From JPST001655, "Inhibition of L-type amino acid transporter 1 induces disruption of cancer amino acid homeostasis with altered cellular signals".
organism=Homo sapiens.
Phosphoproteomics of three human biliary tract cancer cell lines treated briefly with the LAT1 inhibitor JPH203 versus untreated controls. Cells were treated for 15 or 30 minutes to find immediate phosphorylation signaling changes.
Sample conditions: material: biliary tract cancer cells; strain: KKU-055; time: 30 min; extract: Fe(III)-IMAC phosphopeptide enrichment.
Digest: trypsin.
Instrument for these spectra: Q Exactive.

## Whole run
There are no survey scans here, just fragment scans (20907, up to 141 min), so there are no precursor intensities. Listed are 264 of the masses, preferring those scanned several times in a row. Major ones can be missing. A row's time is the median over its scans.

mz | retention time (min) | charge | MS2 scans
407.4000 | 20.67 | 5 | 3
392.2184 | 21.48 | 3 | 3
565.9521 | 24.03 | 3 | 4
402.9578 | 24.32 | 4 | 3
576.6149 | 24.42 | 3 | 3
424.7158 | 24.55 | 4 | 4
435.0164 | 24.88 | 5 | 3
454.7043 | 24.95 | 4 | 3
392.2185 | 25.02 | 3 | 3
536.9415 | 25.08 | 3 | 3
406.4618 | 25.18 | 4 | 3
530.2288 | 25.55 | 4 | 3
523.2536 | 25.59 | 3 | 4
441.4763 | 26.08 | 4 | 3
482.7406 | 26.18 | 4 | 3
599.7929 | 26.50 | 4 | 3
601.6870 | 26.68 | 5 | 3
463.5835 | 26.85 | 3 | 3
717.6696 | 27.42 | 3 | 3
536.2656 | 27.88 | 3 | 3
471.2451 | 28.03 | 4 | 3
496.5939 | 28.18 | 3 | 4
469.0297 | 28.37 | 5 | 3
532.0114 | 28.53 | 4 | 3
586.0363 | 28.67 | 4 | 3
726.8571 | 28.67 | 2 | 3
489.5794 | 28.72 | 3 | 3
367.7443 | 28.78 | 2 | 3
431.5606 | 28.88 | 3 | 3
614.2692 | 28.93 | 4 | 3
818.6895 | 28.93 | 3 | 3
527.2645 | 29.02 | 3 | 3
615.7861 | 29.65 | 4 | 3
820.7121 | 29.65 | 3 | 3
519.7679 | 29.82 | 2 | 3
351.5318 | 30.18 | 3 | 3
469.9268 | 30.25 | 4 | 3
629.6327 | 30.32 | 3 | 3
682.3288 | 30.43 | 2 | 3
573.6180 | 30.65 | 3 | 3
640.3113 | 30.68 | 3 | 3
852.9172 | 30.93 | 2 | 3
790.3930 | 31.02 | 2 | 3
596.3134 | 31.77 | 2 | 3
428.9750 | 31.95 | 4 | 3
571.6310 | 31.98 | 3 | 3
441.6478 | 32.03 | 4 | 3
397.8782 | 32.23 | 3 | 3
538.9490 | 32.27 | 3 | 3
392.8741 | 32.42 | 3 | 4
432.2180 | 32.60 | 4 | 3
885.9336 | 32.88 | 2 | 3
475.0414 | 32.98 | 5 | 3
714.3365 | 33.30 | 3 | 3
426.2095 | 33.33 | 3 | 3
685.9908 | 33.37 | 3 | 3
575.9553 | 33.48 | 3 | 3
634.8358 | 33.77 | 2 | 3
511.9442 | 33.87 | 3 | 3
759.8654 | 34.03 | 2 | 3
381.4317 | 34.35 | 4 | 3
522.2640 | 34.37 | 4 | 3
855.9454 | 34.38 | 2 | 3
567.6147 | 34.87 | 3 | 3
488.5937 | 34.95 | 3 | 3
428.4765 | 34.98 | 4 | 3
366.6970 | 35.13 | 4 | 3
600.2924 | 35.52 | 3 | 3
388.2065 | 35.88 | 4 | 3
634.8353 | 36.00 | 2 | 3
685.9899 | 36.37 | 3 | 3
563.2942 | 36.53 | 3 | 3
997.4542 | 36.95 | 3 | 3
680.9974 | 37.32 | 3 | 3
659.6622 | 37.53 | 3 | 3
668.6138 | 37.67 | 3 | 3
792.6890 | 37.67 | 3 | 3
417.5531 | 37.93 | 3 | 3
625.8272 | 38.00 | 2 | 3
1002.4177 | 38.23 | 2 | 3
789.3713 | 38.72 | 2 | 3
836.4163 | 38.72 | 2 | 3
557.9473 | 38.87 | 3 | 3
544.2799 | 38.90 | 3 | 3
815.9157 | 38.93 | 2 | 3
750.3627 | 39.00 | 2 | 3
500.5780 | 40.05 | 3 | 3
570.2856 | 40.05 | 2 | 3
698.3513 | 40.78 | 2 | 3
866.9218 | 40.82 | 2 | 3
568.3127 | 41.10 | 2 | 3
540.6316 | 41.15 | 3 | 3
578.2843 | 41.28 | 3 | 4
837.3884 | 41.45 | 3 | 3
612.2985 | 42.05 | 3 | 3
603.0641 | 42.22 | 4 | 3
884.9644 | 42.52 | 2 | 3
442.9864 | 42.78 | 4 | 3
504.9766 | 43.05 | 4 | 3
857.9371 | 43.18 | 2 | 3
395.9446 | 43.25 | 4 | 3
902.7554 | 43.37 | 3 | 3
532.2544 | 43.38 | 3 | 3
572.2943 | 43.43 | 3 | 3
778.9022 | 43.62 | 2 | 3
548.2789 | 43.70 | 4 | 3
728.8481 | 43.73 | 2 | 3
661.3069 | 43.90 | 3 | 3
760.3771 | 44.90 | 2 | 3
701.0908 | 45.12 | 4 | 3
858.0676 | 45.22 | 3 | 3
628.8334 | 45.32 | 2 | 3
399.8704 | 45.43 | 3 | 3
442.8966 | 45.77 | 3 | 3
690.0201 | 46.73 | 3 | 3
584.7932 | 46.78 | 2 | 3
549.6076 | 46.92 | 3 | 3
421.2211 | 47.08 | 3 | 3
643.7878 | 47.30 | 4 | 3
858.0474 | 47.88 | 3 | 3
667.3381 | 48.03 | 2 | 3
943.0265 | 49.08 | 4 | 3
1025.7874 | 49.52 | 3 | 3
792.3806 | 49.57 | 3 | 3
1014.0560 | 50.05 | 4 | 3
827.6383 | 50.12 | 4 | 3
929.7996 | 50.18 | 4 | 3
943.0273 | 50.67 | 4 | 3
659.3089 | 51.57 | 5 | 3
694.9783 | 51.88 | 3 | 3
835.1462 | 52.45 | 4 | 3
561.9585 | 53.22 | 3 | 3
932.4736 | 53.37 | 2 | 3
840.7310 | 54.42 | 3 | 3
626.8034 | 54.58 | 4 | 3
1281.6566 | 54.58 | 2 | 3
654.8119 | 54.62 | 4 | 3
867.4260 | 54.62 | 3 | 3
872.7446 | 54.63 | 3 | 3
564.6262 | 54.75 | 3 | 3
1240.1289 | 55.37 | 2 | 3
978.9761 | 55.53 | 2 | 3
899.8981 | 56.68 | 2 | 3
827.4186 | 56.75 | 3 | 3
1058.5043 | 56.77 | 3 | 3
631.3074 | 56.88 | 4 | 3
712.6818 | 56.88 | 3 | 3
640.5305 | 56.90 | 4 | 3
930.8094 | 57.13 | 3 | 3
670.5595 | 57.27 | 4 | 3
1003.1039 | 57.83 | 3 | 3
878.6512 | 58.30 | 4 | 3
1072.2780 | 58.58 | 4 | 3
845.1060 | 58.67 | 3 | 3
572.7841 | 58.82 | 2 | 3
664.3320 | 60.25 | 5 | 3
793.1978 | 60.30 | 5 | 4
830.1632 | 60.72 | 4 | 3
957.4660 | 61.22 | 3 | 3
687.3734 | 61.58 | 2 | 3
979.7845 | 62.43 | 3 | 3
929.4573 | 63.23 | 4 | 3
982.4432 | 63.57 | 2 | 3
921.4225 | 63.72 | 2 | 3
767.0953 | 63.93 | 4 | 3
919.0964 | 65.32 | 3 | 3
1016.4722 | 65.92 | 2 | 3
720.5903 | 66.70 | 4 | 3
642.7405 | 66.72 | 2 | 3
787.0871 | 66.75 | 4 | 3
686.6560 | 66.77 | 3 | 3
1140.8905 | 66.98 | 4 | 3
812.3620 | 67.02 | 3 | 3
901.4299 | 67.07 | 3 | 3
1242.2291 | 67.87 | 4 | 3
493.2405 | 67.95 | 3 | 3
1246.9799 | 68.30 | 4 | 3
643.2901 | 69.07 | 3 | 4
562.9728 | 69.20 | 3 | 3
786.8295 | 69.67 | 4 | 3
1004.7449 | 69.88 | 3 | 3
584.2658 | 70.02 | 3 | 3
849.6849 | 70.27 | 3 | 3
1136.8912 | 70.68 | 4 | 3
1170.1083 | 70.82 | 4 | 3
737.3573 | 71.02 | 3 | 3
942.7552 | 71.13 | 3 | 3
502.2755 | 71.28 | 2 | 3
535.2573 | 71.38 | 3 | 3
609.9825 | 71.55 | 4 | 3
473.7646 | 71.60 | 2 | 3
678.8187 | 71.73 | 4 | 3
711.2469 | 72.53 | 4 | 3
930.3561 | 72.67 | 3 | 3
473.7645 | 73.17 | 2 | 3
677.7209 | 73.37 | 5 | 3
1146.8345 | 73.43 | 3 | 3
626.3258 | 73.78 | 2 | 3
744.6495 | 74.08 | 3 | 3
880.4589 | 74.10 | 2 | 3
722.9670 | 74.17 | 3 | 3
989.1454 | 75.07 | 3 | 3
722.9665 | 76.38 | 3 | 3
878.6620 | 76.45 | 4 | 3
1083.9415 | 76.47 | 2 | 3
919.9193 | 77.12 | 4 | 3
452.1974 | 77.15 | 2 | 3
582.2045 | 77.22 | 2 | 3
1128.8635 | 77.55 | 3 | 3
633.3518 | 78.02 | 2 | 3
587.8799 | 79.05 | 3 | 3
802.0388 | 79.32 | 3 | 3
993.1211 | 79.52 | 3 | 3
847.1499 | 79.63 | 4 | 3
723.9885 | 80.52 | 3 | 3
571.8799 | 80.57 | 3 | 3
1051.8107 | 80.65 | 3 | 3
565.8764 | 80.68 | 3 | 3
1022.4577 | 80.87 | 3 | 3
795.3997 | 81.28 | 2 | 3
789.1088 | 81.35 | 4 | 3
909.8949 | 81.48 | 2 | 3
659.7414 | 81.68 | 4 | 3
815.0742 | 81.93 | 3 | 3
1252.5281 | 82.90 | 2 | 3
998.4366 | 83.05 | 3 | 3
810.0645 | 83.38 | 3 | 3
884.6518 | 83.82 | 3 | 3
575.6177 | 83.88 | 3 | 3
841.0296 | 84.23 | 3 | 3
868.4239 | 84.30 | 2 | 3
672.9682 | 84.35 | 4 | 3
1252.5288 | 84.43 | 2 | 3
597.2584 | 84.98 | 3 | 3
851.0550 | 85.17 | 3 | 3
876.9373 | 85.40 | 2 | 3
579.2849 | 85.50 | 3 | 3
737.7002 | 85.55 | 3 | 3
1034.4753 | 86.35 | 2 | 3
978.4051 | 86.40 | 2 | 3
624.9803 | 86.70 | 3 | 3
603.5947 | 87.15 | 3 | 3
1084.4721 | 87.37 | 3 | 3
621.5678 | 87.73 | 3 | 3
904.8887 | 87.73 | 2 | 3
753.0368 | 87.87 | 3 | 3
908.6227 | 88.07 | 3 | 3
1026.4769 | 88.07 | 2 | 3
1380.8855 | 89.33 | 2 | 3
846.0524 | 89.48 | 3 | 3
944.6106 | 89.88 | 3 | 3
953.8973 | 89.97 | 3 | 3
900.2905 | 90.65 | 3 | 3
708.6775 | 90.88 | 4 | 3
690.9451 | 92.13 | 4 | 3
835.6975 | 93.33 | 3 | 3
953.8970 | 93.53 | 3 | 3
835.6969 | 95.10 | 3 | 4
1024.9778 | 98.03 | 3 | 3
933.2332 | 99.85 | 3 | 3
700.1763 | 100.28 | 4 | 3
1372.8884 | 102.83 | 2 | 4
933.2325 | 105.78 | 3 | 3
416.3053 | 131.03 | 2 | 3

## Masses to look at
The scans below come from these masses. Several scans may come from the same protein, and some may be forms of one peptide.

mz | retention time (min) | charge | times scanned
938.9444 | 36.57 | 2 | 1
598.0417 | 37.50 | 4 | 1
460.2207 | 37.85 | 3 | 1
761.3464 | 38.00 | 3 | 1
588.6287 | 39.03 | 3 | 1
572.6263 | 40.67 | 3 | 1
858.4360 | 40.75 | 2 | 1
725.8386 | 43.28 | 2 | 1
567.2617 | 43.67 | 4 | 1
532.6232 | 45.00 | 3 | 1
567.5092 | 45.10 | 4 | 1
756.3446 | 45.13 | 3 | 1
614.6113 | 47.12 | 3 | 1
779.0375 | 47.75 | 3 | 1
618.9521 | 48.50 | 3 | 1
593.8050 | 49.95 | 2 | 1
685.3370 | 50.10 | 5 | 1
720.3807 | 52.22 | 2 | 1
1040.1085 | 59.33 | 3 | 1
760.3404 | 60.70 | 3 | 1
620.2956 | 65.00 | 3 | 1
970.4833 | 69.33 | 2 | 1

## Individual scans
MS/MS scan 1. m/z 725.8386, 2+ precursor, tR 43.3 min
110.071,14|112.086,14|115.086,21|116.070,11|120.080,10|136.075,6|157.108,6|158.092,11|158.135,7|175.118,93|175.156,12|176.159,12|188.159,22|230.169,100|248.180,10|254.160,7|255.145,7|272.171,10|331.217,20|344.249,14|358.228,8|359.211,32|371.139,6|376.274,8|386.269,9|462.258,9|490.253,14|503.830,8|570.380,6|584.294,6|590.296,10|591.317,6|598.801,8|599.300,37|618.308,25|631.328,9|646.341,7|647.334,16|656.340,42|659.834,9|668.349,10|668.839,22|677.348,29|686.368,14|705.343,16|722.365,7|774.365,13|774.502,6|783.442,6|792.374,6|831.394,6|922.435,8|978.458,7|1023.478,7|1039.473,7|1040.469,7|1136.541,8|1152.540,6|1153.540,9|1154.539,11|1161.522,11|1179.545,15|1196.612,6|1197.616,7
Fragment ions: 175.12 = y1 | 331.22 = y2 | 359.21 = b1 | 490.25 = b2 | 618.31 = b3 | 705.34 = b4 | 792.37 = b5 | 157.11 = y1-H2O | 158.09 = y1-NH3 | 774.37 = b5-H2O | 462.26 = a2 | 677.35 = a4 | 112.09 = imm(R-NH3) | 120.08 = imm(F) | 230.17 = intact tag
Proposed peptide: [+229.1629]-EMQSSFT[+79.9663]RR
Probability correct: 95%

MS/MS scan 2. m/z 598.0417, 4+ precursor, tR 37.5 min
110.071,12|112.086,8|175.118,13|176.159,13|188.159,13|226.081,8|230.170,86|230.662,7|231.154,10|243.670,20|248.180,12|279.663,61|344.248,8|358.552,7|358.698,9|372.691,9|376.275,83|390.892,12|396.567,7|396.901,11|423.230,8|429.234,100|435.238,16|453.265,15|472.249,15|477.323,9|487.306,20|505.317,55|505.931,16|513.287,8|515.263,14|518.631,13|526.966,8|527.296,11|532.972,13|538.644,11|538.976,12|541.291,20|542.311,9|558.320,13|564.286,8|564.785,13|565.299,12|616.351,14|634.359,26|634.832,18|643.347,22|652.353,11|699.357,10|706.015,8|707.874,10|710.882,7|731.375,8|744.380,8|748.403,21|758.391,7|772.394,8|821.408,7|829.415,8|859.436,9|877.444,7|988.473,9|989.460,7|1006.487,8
Fragment ions: 376.28 = y1 | 505.32 = y2 | 634.36 = y3 | 748.40 = y4 | 877.44 = y5 | 1006.49 = y6 | 558.32 = b3 | 279.66 = b3^2 | 744.38 = b5 | 372.69 = b5^2 | 487.31 = y2-H2O | 616.35 = y3-H2O | 731.38 = y4-NH3 | 859.44 = y5-H2O | 988.47 = y6-H2O | 989.46 = y6-NH3 | 541.29 = b3-NH3 | 643.35 = b8-H3PO4^2 | 707.87 = b9-H3PO4^2 | 772.39 = b10-H3PO4^2 | 829.42 = b11-H3PO4^2 | 112.09 = imm(R-NH3) | 230.17 = intact tag
Proposed peptide: [+229.1629]-RGDGEK[+229.1629]S[+79.9663]DEENEEK[+229.1629]
Probability correct: 99%

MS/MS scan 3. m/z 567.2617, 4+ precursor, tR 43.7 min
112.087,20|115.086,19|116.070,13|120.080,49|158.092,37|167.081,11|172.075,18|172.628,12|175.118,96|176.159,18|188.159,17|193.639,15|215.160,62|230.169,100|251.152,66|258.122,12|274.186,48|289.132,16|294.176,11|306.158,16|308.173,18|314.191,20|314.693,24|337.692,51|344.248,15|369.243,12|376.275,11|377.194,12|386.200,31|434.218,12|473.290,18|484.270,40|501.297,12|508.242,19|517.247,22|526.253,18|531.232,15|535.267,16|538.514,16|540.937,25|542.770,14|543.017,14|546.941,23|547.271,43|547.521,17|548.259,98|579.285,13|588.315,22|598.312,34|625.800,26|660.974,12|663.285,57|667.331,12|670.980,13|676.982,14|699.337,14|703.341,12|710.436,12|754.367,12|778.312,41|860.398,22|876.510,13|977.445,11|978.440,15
Fragment ions: 175.12 = y1 | 306.16 = y2 | 434.22 = y3 | 548.26 = y4 | 663.29 = y5 | 778.31 = y6 | 625.80 = y8^2 | 699.34 = y9^2 | 193.64 = b1^2 | 501.30 = b2 | 251.15 = b2^2 | 308.17 = b3^2 | 158.09 = y1-NH3 | 289.13 = y2-NH3 | 531.23 = y4-NH3 | 484.27 = b2-NH3 | 598.31 = b3-NH3 | 386.20 = b5-H3PO4^2 | 517.25 = b7-H3PO4^2 | 542.77 = p-H3PO4^4 | 473.29 = int(DK[+229.1629]) | 588.32 = int(DK[+229.1629]D) | 703.34 = int(DK[+229.1629]DD) | 112.09 = imm(R-NH3) | 120.08 = imm(F) | 230.17 = intact tag | 543.02 = p-H3PO4^4 13C
Proposed peptide: [+229.1629]-RDNSS[+79.9663]FDK[+229.1629]DDNQMR
Probability correct: 50%
Alternative assignments: [+229.1629]-RDNS[+79.9663]SFDK[+229.1629]DDNQMR (45%)

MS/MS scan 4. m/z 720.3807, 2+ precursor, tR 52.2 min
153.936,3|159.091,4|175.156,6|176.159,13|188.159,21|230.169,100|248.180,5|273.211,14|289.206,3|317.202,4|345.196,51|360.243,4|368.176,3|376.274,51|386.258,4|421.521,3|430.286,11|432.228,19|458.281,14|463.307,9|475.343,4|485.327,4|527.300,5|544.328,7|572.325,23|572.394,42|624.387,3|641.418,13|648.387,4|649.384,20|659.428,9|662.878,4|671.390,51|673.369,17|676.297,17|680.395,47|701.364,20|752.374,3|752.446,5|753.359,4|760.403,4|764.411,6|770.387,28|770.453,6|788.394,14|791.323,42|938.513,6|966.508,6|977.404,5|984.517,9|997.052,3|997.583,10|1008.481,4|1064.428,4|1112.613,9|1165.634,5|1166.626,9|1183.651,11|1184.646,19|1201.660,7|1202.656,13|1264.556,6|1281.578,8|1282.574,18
Fragment ions: 376.27 = y1 | 475.34 = y2 | 572.39 = y3 | 345.20 = b1 | 458.28 = b2 | 572.33 = b3 | 701.36 = b4 | 641.42 = y4-H3PO4 | 770.45 = y5-H3PO4 | 997.58 = y7-H3PO4 | 770.39 = b5-H3PO4 | 966.51 = b7-H3PO4 | 317.20 = a1 | 430.29 = a2 | 544.33 = a3 | 673.37 = a4 | 671.39 = p-H3PO4^2 | 230.17 = intact tag
Proposed peptide: [+229.1629]-DLNES[+79.9663]PVK[+229.1629]
Probability correct: 99%

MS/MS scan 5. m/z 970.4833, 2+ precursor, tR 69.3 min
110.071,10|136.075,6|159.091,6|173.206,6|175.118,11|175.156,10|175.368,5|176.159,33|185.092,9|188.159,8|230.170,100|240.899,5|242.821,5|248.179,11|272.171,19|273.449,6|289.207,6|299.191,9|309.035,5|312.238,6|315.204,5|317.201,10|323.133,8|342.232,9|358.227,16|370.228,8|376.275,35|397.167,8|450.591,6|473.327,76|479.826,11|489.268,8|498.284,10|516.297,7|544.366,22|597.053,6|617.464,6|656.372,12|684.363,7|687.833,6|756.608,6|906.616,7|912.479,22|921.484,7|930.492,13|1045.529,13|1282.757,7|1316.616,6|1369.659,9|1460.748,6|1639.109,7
Fragment ions: 376.28 = y1 | 473.33 = y2 | 544.37 = y3 | 930.49 = y6 | 1045.53 = y7 | 397.17 = b1 | 656.37 = y4-NH3 | 370.23 = b2-H3PO4 | 498.28 = b3-H3PO4 | 684.36 = b4-H3PO4 | 912.48 = b6-H3PO4 | 1369.66 = b10-H3PO4 | 921.48 = p-H3PO4^2 | 159.09 = imm(W) | 230.17 = intact tag
Proposed peptide: [+229.1629]-S[+79.9663]AQWLDQEEAPK[+229.1629]
Probability correct: 99%

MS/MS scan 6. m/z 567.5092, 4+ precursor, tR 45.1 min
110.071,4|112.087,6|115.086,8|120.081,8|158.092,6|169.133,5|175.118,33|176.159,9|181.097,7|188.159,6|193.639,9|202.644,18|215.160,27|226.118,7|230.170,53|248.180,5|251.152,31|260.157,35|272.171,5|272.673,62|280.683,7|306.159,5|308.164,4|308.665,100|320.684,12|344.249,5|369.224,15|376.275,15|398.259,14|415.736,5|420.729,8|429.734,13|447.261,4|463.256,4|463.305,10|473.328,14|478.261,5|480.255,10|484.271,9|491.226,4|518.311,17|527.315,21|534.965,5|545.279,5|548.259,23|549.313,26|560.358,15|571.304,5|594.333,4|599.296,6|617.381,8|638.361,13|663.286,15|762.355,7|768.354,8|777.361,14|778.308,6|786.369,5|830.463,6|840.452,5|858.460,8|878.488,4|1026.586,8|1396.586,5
Fragment ions: 175.12 = y1 | 306.16 = y2 | 548.26 = y4 | 663.29 = y5 | 778.31 = y6 | 193.64 = b1^2 | 251.15 = b2^2 | 308.67 = b3^2 | 158.09 = y1-NH3 | 777.36 = y11-H3PO4^2 | 484.27 = b2-NH3 | 599.30 = b3-NH3 | 112.09 = imm(R-NH3) | 120.08 = imm(F) | 230.17 = intact tag
Proposed peptide: [+229.1629]-RDN[+0.9840]S[+79.9663]SFDK[+229.1629]DDNQMR
Probability correct: 90%

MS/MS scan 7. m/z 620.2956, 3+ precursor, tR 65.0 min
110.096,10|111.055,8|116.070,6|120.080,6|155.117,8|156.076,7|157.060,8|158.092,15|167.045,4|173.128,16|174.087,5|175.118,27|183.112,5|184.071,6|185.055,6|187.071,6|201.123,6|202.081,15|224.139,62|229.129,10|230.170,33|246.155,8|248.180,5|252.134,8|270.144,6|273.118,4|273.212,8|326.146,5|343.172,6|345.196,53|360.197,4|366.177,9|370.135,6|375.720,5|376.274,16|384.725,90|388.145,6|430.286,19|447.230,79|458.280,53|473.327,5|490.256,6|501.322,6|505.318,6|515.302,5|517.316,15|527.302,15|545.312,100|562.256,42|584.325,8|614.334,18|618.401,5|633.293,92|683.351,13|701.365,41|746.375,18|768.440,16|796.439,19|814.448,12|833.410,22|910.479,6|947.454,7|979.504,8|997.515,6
Fragment ions: 175.12 = y1 | 246.16 = y2 | 360.20 = y3 | 447.23 = y4 | 562.26 = y5 | 633.29 = y6 | 746.38 = y7 | 833.41 = y8 | 947.45 = y9 | 345.20 = b1 | 458.28 = b2 | 545.31 = b3 | 158.09 = y1-NH3 | 229.13 = y2-NH3 | 343.17 = y3-NH3 | 273.12 = y5-NH3^2 | 527.30 = b3-H2O | 614.33 = b4-H2O | 701.37 = b5-H3PO4 | 814.45 = b6-H3PO4 | 430.29 = a2 | 517.32 = a3 | 173.13 = int(IS-CO) | 174.09 = int(NS-CO) | 183.11 = int(IS-H2O) | 184.07 = int(NS-H2O) | 187.07 = int(AD) | 201.12 = int(IS) | 202.08 = int(NS) | 388.15 = int(ADSN) | 230.17 = intact tag
Proposed peptide: [+229.1629]-DISSS[+79.9663]LNSLADSNAR
Probability correct: 50%
Alternative assignments: [+229.1629]-DISS[+79.9663]SLNSLADSNAR (45%)

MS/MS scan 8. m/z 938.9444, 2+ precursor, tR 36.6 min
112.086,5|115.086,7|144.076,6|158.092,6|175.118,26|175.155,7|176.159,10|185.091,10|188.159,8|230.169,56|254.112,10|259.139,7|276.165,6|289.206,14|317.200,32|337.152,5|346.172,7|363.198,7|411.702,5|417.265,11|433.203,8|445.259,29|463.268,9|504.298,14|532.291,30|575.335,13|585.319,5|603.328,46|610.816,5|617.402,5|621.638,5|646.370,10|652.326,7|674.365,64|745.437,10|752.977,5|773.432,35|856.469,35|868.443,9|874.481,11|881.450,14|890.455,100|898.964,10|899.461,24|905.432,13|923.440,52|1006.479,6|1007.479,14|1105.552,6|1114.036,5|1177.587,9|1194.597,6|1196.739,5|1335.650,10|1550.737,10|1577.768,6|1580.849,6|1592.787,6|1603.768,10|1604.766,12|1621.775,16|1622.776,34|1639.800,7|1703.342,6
Fragment ions: 175.12 = y1 | 276.17 = y2 | 363.20 = y3 | 652.33 = y6 | 923.44 = y9 | 317.20 = b1 | 445.26 = b2 | 532.29 = b3 | 603.33 = b4 | 674.37 = b5 | 773.43 = b6 | 158.09 = y1-NH3 | 259.14 = y2-NH3 | 346.17 = y3-NH3 | 433.20 = y4-NH3 | 905.43 = y9-H2O | 1006.48 = y10-H3PO4 | 1105.55 = y11-H3PO4 | 585.32 = b4-H2O | 856.47 = b7-H3PO4 | 289.21 = a1 | 417.27 = a2 | 504.30 = a3 | 575.34 = a4 | 646.37 = a5 | 745.44 = a6 | 185.09 = int(PS) | 112.09 = imm(R-NH3) | 230.17 = intact tag
Proposed peptide: [+229.1629]-SQSAAVT[+79.9663]PSSTTSSTR
Probability correct: 80%
Alternative assignments: [+229.1629]-SQSAAVTPSS[+79.9663]TTSSTR (10%); [+229.1629]-SQSAAVTPS[+79.9663]STTSSTR (5%)

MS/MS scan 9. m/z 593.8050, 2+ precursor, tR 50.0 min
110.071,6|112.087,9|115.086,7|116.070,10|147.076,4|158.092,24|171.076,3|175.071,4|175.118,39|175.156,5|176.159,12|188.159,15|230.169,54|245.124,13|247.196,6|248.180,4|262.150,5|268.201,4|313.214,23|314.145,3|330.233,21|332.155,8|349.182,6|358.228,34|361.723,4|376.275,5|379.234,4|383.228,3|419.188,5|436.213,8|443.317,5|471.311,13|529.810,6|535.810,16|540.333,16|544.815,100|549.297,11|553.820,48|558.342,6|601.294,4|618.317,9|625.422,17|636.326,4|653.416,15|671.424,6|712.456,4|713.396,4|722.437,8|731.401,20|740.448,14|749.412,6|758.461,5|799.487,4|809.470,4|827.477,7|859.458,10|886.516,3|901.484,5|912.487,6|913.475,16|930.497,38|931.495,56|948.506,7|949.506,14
Fragment ions: 175.12 = y1 | 262.15 = y2 | 349.18 = y3 | 436.21 = y4 | 549.30 = y5 | 358.23 = b1 | 471.31 = b2 | 158.09 = y1-NH3 | 245.12 = y2-NH3 | 332.16 = y3-NH3 | 419.19 = y4-NH3 | 618.32 = y6-H3PO4 | 731.40 = y7-H3PO4 | 540.33 = b3-H3PO4 | 653.42 = b4-H3PO4 | 740.45 = b5-H3PO4 | 827.48 = b6-H3PO4 | 330.23 = a1 | 443.32 = a2 | 544.82 = p-H3PO4^2 | 147.08 = int(SS-CO) | 175.07 = int(SS) | 112.09 = imm(R-NH3) | 230.17 = intact tag
Proposed peptide: [+229.1629]-QLS[+79.9663]LSSSR
Probability correct: 98%

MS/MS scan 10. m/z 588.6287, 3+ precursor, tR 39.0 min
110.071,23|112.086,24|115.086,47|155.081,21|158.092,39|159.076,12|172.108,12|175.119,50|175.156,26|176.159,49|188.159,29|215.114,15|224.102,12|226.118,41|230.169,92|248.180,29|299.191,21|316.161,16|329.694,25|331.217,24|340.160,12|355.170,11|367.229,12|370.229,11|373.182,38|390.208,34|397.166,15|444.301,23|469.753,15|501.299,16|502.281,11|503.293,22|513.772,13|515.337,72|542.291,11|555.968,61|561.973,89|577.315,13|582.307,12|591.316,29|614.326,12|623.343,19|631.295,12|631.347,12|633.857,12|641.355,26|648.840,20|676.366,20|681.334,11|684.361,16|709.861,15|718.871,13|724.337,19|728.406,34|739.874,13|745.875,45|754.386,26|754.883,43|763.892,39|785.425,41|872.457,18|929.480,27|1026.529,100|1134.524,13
Fragment ions: 175.12 = y1 | 390.21 = y4 | 503.29 = y5 | 631.35 = y6 | 728.41 = y7 | 785.43 = y8 | 872.46 = y9 | 929.48 = y10 | 1026.53 = y11 | 513.77 = y11^2 | 648.84 = y14^2 | 684.36 = y15^2 | 397.17 = b1 | 631.30 = b11^2 | 158.09 = y1-NH3 | 215.11 = y2-NH3 | 316.16 = y3-NH3 | 373.18 = y4-NH3 | 614.33 = y6-NH3 | 370.23 = b2-H3PO4 | 469.75 = b9-H3PO4^2 | 582.31 = b11-H3PO4^2 | 555.97 = p-H3PO4^3 | 112.09 = imm(R-NH3) | 230.17 = intact tag
Proposed peptide: [+229.1629]-S[+79.9663]AGGRPGSGPQLGTGR
Probability correct: 99%

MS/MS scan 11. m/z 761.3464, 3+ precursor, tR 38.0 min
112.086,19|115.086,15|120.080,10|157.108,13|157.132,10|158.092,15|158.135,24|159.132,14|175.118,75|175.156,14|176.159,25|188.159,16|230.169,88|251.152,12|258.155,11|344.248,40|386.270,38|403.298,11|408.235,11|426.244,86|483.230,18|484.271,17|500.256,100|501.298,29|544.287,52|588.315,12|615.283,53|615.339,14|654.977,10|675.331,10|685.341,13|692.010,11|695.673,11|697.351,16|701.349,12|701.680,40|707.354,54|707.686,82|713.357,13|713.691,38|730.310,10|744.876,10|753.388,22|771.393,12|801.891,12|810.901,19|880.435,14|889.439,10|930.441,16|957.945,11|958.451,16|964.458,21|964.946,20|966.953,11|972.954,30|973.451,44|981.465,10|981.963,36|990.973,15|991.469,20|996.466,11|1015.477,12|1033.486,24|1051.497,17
Fragment ions: 175.12 = y1 | 386.27 = b1 | 501.30 = b2 | 251.15 = b2^2 | 615.34 = b3 | 157.11 = y1-H2O | 158.09 = y1-NH3 | 258.16 = y2-CH4SO | 500.26 = y4-CH4SO | 615.28 = y5-CH4SO | 730.31 = y6-CH4SO | 484.27 = b2-NH3 | 685.34 = b4-NH3 | 771.39 = b5-H3PO4 | 1033.49 = b7-H3PO4 | 753.39 = b9-H3PO4^2 | 810.90 = b10-H3PO4^2 | 112.09 = imm(R-NH3) | 120.08 = imm(F) | 230.17 = intact tag
Proposed peptide: [+229.1629]-RDNSS[+79.9663]FDK[+229.1629]DDNQM[+15.9949]R
Probability correct: 85%
Alternative assignments: [+229.1629]-RDNS[+79.9663]SFDK[+229.1629]DDNQM[+15.9949]R (10%)

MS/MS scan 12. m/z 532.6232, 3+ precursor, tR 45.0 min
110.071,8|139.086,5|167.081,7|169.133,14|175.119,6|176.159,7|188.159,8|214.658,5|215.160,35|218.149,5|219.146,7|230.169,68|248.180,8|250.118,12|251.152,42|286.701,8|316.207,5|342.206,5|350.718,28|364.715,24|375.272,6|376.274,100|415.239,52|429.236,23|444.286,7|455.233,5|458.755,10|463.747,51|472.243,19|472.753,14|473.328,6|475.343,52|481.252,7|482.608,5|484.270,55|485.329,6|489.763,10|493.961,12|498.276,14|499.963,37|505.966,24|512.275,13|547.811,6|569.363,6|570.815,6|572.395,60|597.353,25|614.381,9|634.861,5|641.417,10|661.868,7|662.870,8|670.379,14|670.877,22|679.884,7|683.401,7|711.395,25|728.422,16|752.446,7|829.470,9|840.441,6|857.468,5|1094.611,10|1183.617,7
Against scan 4, the neutral mass is about 156.10 Da heavier. Shared peaks include scan 4's y1, y2 and y3. Shifted by that mass: that scan's b2 to 614.38 (b3 here), b3 to 728.42 (b4 here), b4 to 857.47 (b5 here).
Fragment ions: 376.27 = y1 | 475.34 = y2 | 572.40 = y3 | 286.70 = y3^2 | 251.15 = b2^2 | 614.38 = b3 | 728.42 = b4 | 364.72 = b4^2 | 857.47 = b5 | 429.24 = b5^2 | 641.42 = y4-H3PO4 | 484.27 = b2-NH3 | 597.35 = b3-NH3 | 711.40 = b4-NH3 | 840.44 = b5-NH3 | 463.75 = b6-H3PO4^2 | 512.28 = b7-H3PO4^2 | 829.47 = a5 | 499.96 = p-H3PO4^3 | 230.17 = intact tag
Proposed peptide: [+229.1629]-RDLNES[+79.9663]PVK[+229.1629]
Probability correct: 99%

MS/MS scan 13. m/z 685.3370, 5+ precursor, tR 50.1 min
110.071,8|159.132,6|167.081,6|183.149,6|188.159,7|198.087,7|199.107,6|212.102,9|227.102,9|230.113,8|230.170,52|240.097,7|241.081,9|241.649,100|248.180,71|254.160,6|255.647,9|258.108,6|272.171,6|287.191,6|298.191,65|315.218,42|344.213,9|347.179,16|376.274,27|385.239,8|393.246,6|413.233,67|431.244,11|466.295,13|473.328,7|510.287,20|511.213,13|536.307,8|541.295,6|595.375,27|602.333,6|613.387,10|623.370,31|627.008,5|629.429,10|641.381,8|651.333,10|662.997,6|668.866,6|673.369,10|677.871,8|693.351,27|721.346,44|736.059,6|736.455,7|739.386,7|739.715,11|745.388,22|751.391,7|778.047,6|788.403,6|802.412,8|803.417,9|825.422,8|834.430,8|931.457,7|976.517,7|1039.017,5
Fragment ions: no assignments
Proposed peptide: none found

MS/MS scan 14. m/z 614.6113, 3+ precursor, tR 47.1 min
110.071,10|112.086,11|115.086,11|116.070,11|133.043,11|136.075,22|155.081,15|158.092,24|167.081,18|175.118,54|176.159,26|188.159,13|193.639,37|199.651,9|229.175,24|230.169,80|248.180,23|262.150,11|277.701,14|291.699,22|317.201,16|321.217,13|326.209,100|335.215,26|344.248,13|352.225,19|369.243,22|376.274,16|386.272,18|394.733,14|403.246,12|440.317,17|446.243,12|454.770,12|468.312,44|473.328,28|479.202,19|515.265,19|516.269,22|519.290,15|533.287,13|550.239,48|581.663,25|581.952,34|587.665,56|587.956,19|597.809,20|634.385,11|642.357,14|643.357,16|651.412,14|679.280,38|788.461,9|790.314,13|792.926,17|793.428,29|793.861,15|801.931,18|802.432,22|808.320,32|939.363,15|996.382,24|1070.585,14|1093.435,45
Fragment ions: 175.12 = y1 | 262.15 = y2 | 479.20 = y4 | 550.24 = y5 | 679.28 = y6 | 808.32 = y7 | 939.36 = y8 | 996.38 = y9 | 1093.44 = y10 | 386.27 = b1 | 193.64 = b1^2 | 291.70 = b3^2 | 158.09 = y1-NH3 | 790.31 = y7-H2O | 468.31 = b2-NH3 | 651.41 = b4-H3PO4 | 326.21 = b4-H3PO4^2 | 403.25 = b6-H3PO4^2 | 533.29 = b8-H3PO4^2 | 597.81 = b9-H3PO4^2 | 581.95 = p-H3PO4^3 | 155.08 = int(PG) | 112.09 = imm(R-NH3) | 133.04 = imm(C(cam)) | 230.17 = intact tag
Proposed peptide: [+229.1629]-RVPS[+79.9663]PGMEEAGC[+57.0215]SR
Probability correct: 99%

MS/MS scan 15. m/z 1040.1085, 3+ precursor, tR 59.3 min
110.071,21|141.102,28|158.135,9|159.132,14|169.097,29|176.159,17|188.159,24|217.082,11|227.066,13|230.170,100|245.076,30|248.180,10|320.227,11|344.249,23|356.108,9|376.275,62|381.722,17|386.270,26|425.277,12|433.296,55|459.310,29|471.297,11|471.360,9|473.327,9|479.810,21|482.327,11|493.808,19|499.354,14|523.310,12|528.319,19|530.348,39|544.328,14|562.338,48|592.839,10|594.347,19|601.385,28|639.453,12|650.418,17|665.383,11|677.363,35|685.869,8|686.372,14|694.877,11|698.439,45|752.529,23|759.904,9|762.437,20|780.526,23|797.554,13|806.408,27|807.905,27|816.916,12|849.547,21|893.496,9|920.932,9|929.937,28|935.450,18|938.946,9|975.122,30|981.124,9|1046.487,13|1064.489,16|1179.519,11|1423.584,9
Fragment ions: 376.28 = y1 | 433.30 = y2 | 562.34 = y3 | 677.36 = y4 | 806.41 = y5 | 935.45 = y6 | 1064.49 = y7 | 1179.52 = y8 | 1423.58 = y10 | 386.27 = b1 | 499.35 = b2 | 780.53 = b5 | 544.33 = y3-H2O | 1046.49 = y7-H2O | 482.33 = b2-NH3 | 650.42 = b4-NH3 | 849.55 = b6-H3PO4 | 425.28 = b6-H3PO4^2 | 493.81 = b7-H3PO4^2 | 471.36 = a2 | 752.53 = a5 | 110.07 = imm(H) | 230.17 = intact tag
Proposed peptide: [+229.1629]-RLPALS[+79.9663]HS[+79.9663]EGEEDEDEEEDEGK[+229.1629]
Probability correct: 99%

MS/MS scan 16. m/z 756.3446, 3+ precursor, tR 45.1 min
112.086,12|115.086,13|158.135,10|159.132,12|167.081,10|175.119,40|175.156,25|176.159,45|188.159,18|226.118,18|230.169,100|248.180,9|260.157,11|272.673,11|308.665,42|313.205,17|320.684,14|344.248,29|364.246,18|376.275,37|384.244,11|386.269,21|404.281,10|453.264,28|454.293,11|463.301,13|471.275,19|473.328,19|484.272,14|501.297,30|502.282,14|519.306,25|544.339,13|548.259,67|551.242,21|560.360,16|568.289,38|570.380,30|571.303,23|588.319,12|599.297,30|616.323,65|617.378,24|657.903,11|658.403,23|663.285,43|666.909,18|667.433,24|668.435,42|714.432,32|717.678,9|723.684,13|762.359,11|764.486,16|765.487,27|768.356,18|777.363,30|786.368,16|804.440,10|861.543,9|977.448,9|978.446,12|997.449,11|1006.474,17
The same neutral mass as scan 6, at another charge and at about the same time. Shared peaks include scan 6's b3^2, y1, y4 and y5.
Fragment ions: 175.12 = y1 | 548.26 = y4 | 663.29 = y5 | 568.29 = y7^2 | 386.27 = b1 | 501.30 = b2 | 616.32 = b3 | 308.67 = b3^2 | 777.36 = y11-H3PO4^2 | 484.27 = b2-NH3 | 599.30 = b3-NH3 | 723.68 = p-H3PO4^3 | 588.32 = int(DK[+229.1629]D) | 112.09 = imm(R-NH3) | 230.17 = intact tag
Proposed peptide: [+229.1629]-RDN[+0.9840]S[+79.9663]SFDK[+229.1629]DDNQMR
Probability correct: 80%

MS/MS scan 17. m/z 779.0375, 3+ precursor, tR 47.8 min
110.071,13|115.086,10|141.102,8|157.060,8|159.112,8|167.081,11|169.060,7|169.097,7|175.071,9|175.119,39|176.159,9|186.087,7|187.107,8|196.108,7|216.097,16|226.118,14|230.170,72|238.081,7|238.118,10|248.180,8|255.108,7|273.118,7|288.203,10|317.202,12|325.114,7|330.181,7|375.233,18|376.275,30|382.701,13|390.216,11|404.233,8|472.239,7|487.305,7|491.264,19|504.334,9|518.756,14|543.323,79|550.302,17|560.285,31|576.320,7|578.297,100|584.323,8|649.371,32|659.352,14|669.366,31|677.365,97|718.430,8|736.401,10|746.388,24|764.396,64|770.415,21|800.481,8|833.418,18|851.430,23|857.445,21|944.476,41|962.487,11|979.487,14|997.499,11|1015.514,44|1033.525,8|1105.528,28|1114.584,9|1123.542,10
Fragment ions: 175.12 = y1 | 288.20 = y2 | 375.23 = y3 | 543.32 = y5 | 317.20 = b1 | 404.23 = b2 | 491.26 = b3 | 578.30 = b4 | 677.37 = b5 | 764.40 = b6 | 851.43 = b7 | 979.49 = b8 | 1123.54 = b10 | 669.37 = y7-H3PO4 | 770.42 = y8-H3PO4 | 857.45 = y9-H3PO4 | 944.48 = y10-H3PO4 | 1015.51 = y11-H3PO4 | 1114.58 = y12-H3PO4 | 560.29 = b4-H2O | 659.35 = b5-H2O | 833.42 = b7-H2O | 1105.53 = b10-H2O | 550.30 = a4 | 649.37 = a5 | 736.40 = a6 | 141.10 = int(PA-CO) | 157.06 = int(SS-H2O) | 159.11 = int(SV-CO) | 169.10 = int(PA) | 175.07 = int(SS) | 186.09 = int(QG) | 187.11 = int(SV) | 216.10 = int(SQ) | 255.11 = int(SQG-H2O) | 273.12 = int(SQG) | 230.17 = intact tag
Proposed peptide: [+229.1629]-SSSSVSSQGSVASSTGS[+79.9663]PASIR
Probability correct: 98%

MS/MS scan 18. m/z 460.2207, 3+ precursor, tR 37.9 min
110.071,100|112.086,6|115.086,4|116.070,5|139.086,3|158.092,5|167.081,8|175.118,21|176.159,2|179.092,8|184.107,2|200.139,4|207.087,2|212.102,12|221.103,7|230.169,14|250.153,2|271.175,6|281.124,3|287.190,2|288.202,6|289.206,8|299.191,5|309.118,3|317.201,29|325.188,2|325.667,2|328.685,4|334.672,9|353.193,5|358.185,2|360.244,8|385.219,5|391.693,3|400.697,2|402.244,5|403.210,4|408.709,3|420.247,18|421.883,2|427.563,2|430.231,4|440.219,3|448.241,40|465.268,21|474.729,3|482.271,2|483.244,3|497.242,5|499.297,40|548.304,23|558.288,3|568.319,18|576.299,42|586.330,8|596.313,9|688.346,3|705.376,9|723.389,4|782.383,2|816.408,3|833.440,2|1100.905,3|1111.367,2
Fragment ions: 175.12 = y1 | 288.20 = y2 | 402.24 = y3 | 499.30 = y4 | 250.15 = y4^2 | 317.20 = b1 | 448.24 = b2 | 576.30 = b3 | 158.09 = y1-NH3 | 271.18 = y2-NH3 | 385.22 = y3-NH3 | 482.27 = y4-NH3 | 568.32 = y5-H3PO4 | 705.38 = y6-H3PO4 | 353.19 = y6-H3PO4^2 | 833.44 = y7-H3PO4 | 430.23 = b2-H2O | 558.29 = b3-H2O | 782.38 = b5-H3PO4 | 391.69 = b5-H3PO4^2 | 440.22 = b6-H3PO4^2 | 497.24 = b7-H3PO4^2 | 289.21 = a1 | 420.25 = a2 | 548.30 = a3 | 427.56 = p-H3PO4^3 | 184.11 = int(PN-CO) | 212.10 = int(PN) | 325.19 = int(PNL) | 110.07 = imm(H) | 112.09 = imm(R-NH3) | 230.17 = intact tag
Proposed peptide: [+229.1629]-SMQHS[+79.9663]PNLR
Probability correct: 99%

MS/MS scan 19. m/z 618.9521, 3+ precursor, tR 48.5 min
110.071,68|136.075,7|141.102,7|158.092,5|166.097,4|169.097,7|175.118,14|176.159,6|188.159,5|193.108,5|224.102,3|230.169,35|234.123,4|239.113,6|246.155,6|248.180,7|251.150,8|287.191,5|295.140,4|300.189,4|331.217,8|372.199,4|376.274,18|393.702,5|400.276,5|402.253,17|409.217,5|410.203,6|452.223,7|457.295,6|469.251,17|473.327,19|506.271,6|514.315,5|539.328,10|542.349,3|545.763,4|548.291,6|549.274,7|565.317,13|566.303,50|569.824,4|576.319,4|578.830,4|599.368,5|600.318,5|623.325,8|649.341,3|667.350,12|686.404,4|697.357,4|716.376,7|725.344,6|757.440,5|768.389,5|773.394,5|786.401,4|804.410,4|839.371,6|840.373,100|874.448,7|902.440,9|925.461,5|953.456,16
Fragment ions: 175.12 = y1 | 246.16 = y2 | 331.22 = b1 | 402.25 = b2 | 565.32 = b3 | 725.34 = b4 | 840.37 = b5 | 953.46 = b6 | 545.76 = b7^2 | 158.09 = y1-NH3 | 372.20 = y4-H3PO4 | 469.25 = y5-H3PO4 | 566.30 = y6-H3PO4 | 667.35 = y7-H3PO4 | 804.41 = y8-H3PO4 | 925.46 = a6 | 239.11 = int(HT) | 251.15 = int(IH) | 110.07 = imm(H) | 136.08 = imm(Y) | 230.17 = intact tag
Proposed peptide: [+229.1629]-TAYC[+57.0215]DIHTPPGS[+79.9663]AR
Probability correct: 98%

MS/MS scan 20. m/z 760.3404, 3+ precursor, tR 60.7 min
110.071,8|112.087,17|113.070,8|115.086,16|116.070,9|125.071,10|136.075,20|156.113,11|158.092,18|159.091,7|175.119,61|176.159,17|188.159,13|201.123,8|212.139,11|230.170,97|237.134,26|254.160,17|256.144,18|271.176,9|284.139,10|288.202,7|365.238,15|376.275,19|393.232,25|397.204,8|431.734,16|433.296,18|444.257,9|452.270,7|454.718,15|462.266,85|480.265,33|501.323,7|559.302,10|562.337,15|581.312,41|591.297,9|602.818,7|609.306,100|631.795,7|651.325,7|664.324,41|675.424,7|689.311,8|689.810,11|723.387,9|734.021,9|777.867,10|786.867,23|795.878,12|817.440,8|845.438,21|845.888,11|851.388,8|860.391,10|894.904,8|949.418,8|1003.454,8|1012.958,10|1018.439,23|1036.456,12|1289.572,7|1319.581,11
Fragment ions: 175.12 = y1 | 288.20 = y2 | 462.27 = y4 | 664.32 = y6 | 393.23 = b1 | 480.27 = b2 | 609.31 = b3 | 431.73 = b5^2 | 158.09 = y1-NH3 | 271.18 = y2-NH3 | 444.26 = y4-H2O | 949.42 = y9-H3PO4 | 1036.46 = y10-H3PO4 | 1319.58 = y12-H3PO4 | 786.87 = y14-H3PO4^2 | 851.39 = y15-H3PO4^2 | 894.90 = y16-H3PO4^2 | 591.30 = b3-H2O | 845.44 = b5-NH3 | 651.33 = b9-H3PO4^2 | 860.39 = b13-H3PO4^2 | 365.24 = a1 | 452.27 = a2 | 581.31 = a3 | 201.12 = int(SL) | 254.16 = int(PR) | 256.14 = int(PW-CO) | 284.14 = int(PW) | 112.09 = imm(R-NH3) | 136.08 = imm(Y) | 159.09 = imm(W) | 230.17 = intact tag
Proposed peptide: [+229.1629]-YSEPRPWSS[+79.9663]TDSDSSLR
Probability correct: 75%
Alternative assignments: [+229.1629]-YSEPRPWS[+79.9663]STDSDSSLR (15%); [+229.1629]-YSEPRPWSST[+79.9663]DSDSSLR (5%)

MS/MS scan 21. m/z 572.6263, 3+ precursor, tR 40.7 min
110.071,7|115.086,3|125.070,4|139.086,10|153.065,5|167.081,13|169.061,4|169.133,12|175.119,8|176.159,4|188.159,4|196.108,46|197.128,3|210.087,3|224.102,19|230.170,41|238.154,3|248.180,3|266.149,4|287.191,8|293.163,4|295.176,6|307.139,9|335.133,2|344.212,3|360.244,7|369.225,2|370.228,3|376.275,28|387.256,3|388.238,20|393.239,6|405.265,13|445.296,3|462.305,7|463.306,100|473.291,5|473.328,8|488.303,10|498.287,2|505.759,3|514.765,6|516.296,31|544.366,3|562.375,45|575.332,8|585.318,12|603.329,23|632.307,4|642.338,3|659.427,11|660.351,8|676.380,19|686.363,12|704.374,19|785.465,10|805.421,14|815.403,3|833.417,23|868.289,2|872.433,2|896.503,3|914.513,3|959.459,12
Fragment ions: 376.28 = y1 | 463.31 = y2 | 562.38 = y3 | 659.43 = y4 | 287.19 = b1 | 388.24 = b2 | 516.30 = b3 | 603.33 = b4 | 704.37 = b5 | 833.42 = b6 | 445.30 = y2-H2O | 544.37 = y3-H2O | 785.47 = y6-H3PO4 | 393.24 = y6-H3PO4^2 | 914.51 = y7-H3PO4 | 370.23 = b2-H2O | 498.29 = b3-H2O | 585.32 = b4-H2O | 686.36 = b5-H2O | 815.40 = b6-H2O | 872.43 = b7-H2O | 959.46 = b8-H3PO4 | 360.24 = a2 | 488.30 = a3 | 575.33 = a4 | 676.38 = a5 | 805.42 = a6 | 169.13 = int(PV-CO) | 197.13 = int(PV) | 230.17 = intact tag
Proposed peptide: [+229.1629]-GTQSTEGS[+79.9663]PVSK[+229.1629]
Probability correct: 99%

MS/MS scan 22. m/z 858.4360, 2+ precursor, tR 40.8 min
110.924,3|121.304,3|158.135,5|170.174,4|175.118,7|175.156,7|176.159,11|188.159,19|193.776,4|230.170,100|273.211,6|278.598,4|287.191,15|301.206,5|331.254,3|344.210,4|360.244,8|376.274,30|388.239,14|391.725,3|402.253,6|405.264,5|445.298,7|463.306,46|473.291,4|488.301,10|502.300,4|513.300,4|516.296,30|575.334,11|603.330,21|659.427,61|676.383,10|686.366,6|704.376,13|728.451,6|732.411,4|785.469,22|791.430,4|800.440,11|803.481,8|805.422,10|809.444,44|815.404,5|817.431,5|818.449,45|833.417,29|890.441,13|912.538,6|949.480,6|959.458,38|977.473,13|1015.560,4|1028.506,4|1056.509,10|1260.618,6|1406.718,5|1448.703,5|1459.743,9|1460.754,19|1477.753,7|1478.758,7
The same neutral mass as scan 21, at another charge and at about the same time. Recurring here: that scan's b2, b3, b4, b5, b6, y1, y2 and y4.
Fragment ions: 376.27 = y1 | 463.31 = y2 | 659.43 = y4 | 287.19 = b1 | 388.24 = b2 | 516.30 = b3 | 603.33 = b4 | 704.38 = b5 | 833.42 = b6 | 890.44 = b7 | 445.30 = y2-H2O | 728.45 = y5-H3PO4 | 785.47 = y6-H3PO4 | 1015.56 = y8-H3PO4 | 686.37 = b5-H2O | 815.40 = b6-H2O | 959.46 = b8-H3PO4 | 1056.51 = b9-H3PO4 | 360.24 = a2 | 488.30 = a3 | 575.33 = a4 | 676.38 = a5 | 805.42 = a6 | 809.44 = p-H3PO4^2 | 230.17 = intact tag
Proposed peptide: [+229.1629]-GTQSTEGS[+79.9663]PVSK[+229.1629]
Probability correct: 99%

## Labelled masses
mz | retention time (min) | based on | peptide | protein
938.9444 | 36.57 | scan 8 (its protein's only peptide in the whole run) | [+229.1629]-SQSAAVT[+79.9663]PSSTTSSTR (site uncertain) | ADRM1 (rests on one peptide)
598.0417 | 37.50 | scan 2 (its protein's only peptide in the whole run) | [+229.1629]-RGDGEK[+229.1629]S[+79.9663]DEENEEK[+229.1629] | POLR3G (rests on one peptide)
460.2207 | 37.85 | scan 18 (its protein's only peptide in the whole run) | [+229.1629]-SMQHS[+79.9663]PNLR | NEBL (rests on one peptide)
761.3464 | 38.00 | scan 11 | [+229.1629]-RDNSS[+79.9663]FDK[+229.1629]DDNQM[+15.9949]R (site uncertain) | R3HDM1
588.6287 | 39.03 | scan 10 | [+229.1629]-S[+79.9663]AGGRPGSGPQLGTGR | GIPC1
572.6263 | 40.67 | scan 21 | [+229.1629]-GTQSTEGS[+79.9663]PVSK[+229.1629] | FAM83D
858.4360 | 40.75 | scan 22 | [+229.1629]-GTQSTEGS[+79.9663]PVSK[+229.1629] | FAM83D
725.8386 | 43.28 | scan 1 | [+229.1629]-EMQSSFT[+79.9663]RR | UIMC1
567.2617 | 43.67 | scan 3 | [+229.1629]-RDNSS[+79.9663]FDK[+229.1629]DDNQMR (site uncertain) | R3HDM1
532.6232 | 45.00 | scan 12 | [+229.1629]-RDLNES[+79.9663]PVK[+229.1629] | UIMC1
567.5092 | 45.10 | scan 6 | [+229.1629]-RDN[+0.9840]S[+79.9663]SFDK[+229.1629]DDNQMR | R3HDM1
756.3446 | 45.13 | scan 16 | [+229.1629]-RDN[+0.9840]S[+79.9663]SFDK[+229.1629]DDNQMR (uncertain) | R3HDM1, if the peptide is right
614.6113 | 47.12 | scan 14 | [+229.1629]-RVPS[+79.9663]PGMEEAGC[+57.0215]SR | UIMC1
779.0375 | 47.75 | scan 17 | [+229.1629]-SSSSVSSQGSVASSTGS[+79.9663]PASIR | FAM83D
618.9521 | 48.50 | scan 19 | [+229.1629]-TAYC[+57.0215]DIHTPPGS[+79.9663]AR | BRPF1
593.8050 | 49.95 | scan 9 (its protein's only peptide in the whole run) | [+229.1629]-QLS[+79.9663]LSSSR | LIMD1 (rests on one peptide)
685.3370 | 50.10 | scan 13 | unknown | -
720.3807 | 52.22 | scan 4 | [+229.1629]-DLNES[+79.9663]PVK[+229.1629] | UIMC1
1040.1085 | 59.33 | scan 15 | [+229.1629]-RLPALS[+79.9663]HS[+79.9663]EGEEDEDEEEDEGK[+229.1629] | BRPF1
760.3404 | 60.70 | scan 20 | [+229.1629]-YSEPRPWSS[+79.9663]TDSDSSLR (site uncertain) | R3HDM1
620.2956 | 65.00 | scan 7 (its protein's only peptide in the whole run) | [+229.1629]-DISSS[+79.9663]LNSLADSNAR (site uncertain) | MTA2 (rests on one peptide)
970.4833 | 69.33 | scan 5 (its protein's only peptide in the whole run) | [+229.1629]-S[+79.9663]AQWLDQEEAPK[+229.1629] | SETMAR (rests on one peptide)

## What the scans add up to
- Scans 1, 4, 12 and 14: 4 peptides of BRCA1-A complex subunit RAP80 (UIMC1, Q96RL1). These scans cover residues 650-680 of its 719 residues.
- Scans 3, 6, 11 and 20: 2 peptides of R3H domain-containing protein 1 (R3HDM1, Q15032). These scans cover residues 258-271 and 354-370 of its 1099 residues. Scan 16 may belong here too.
- Scans 15 and 19: 2 peptides of Peregrin (BRPF1, P55201). These scans cover residues 441-476 of its 1214 residues.
- Scans 17, 21 and 22: 2 peptides of Protein FAM83D (FAM83D, Q9H4H8). These scans cover residues 455-466 and 477-498 of its 585 residues.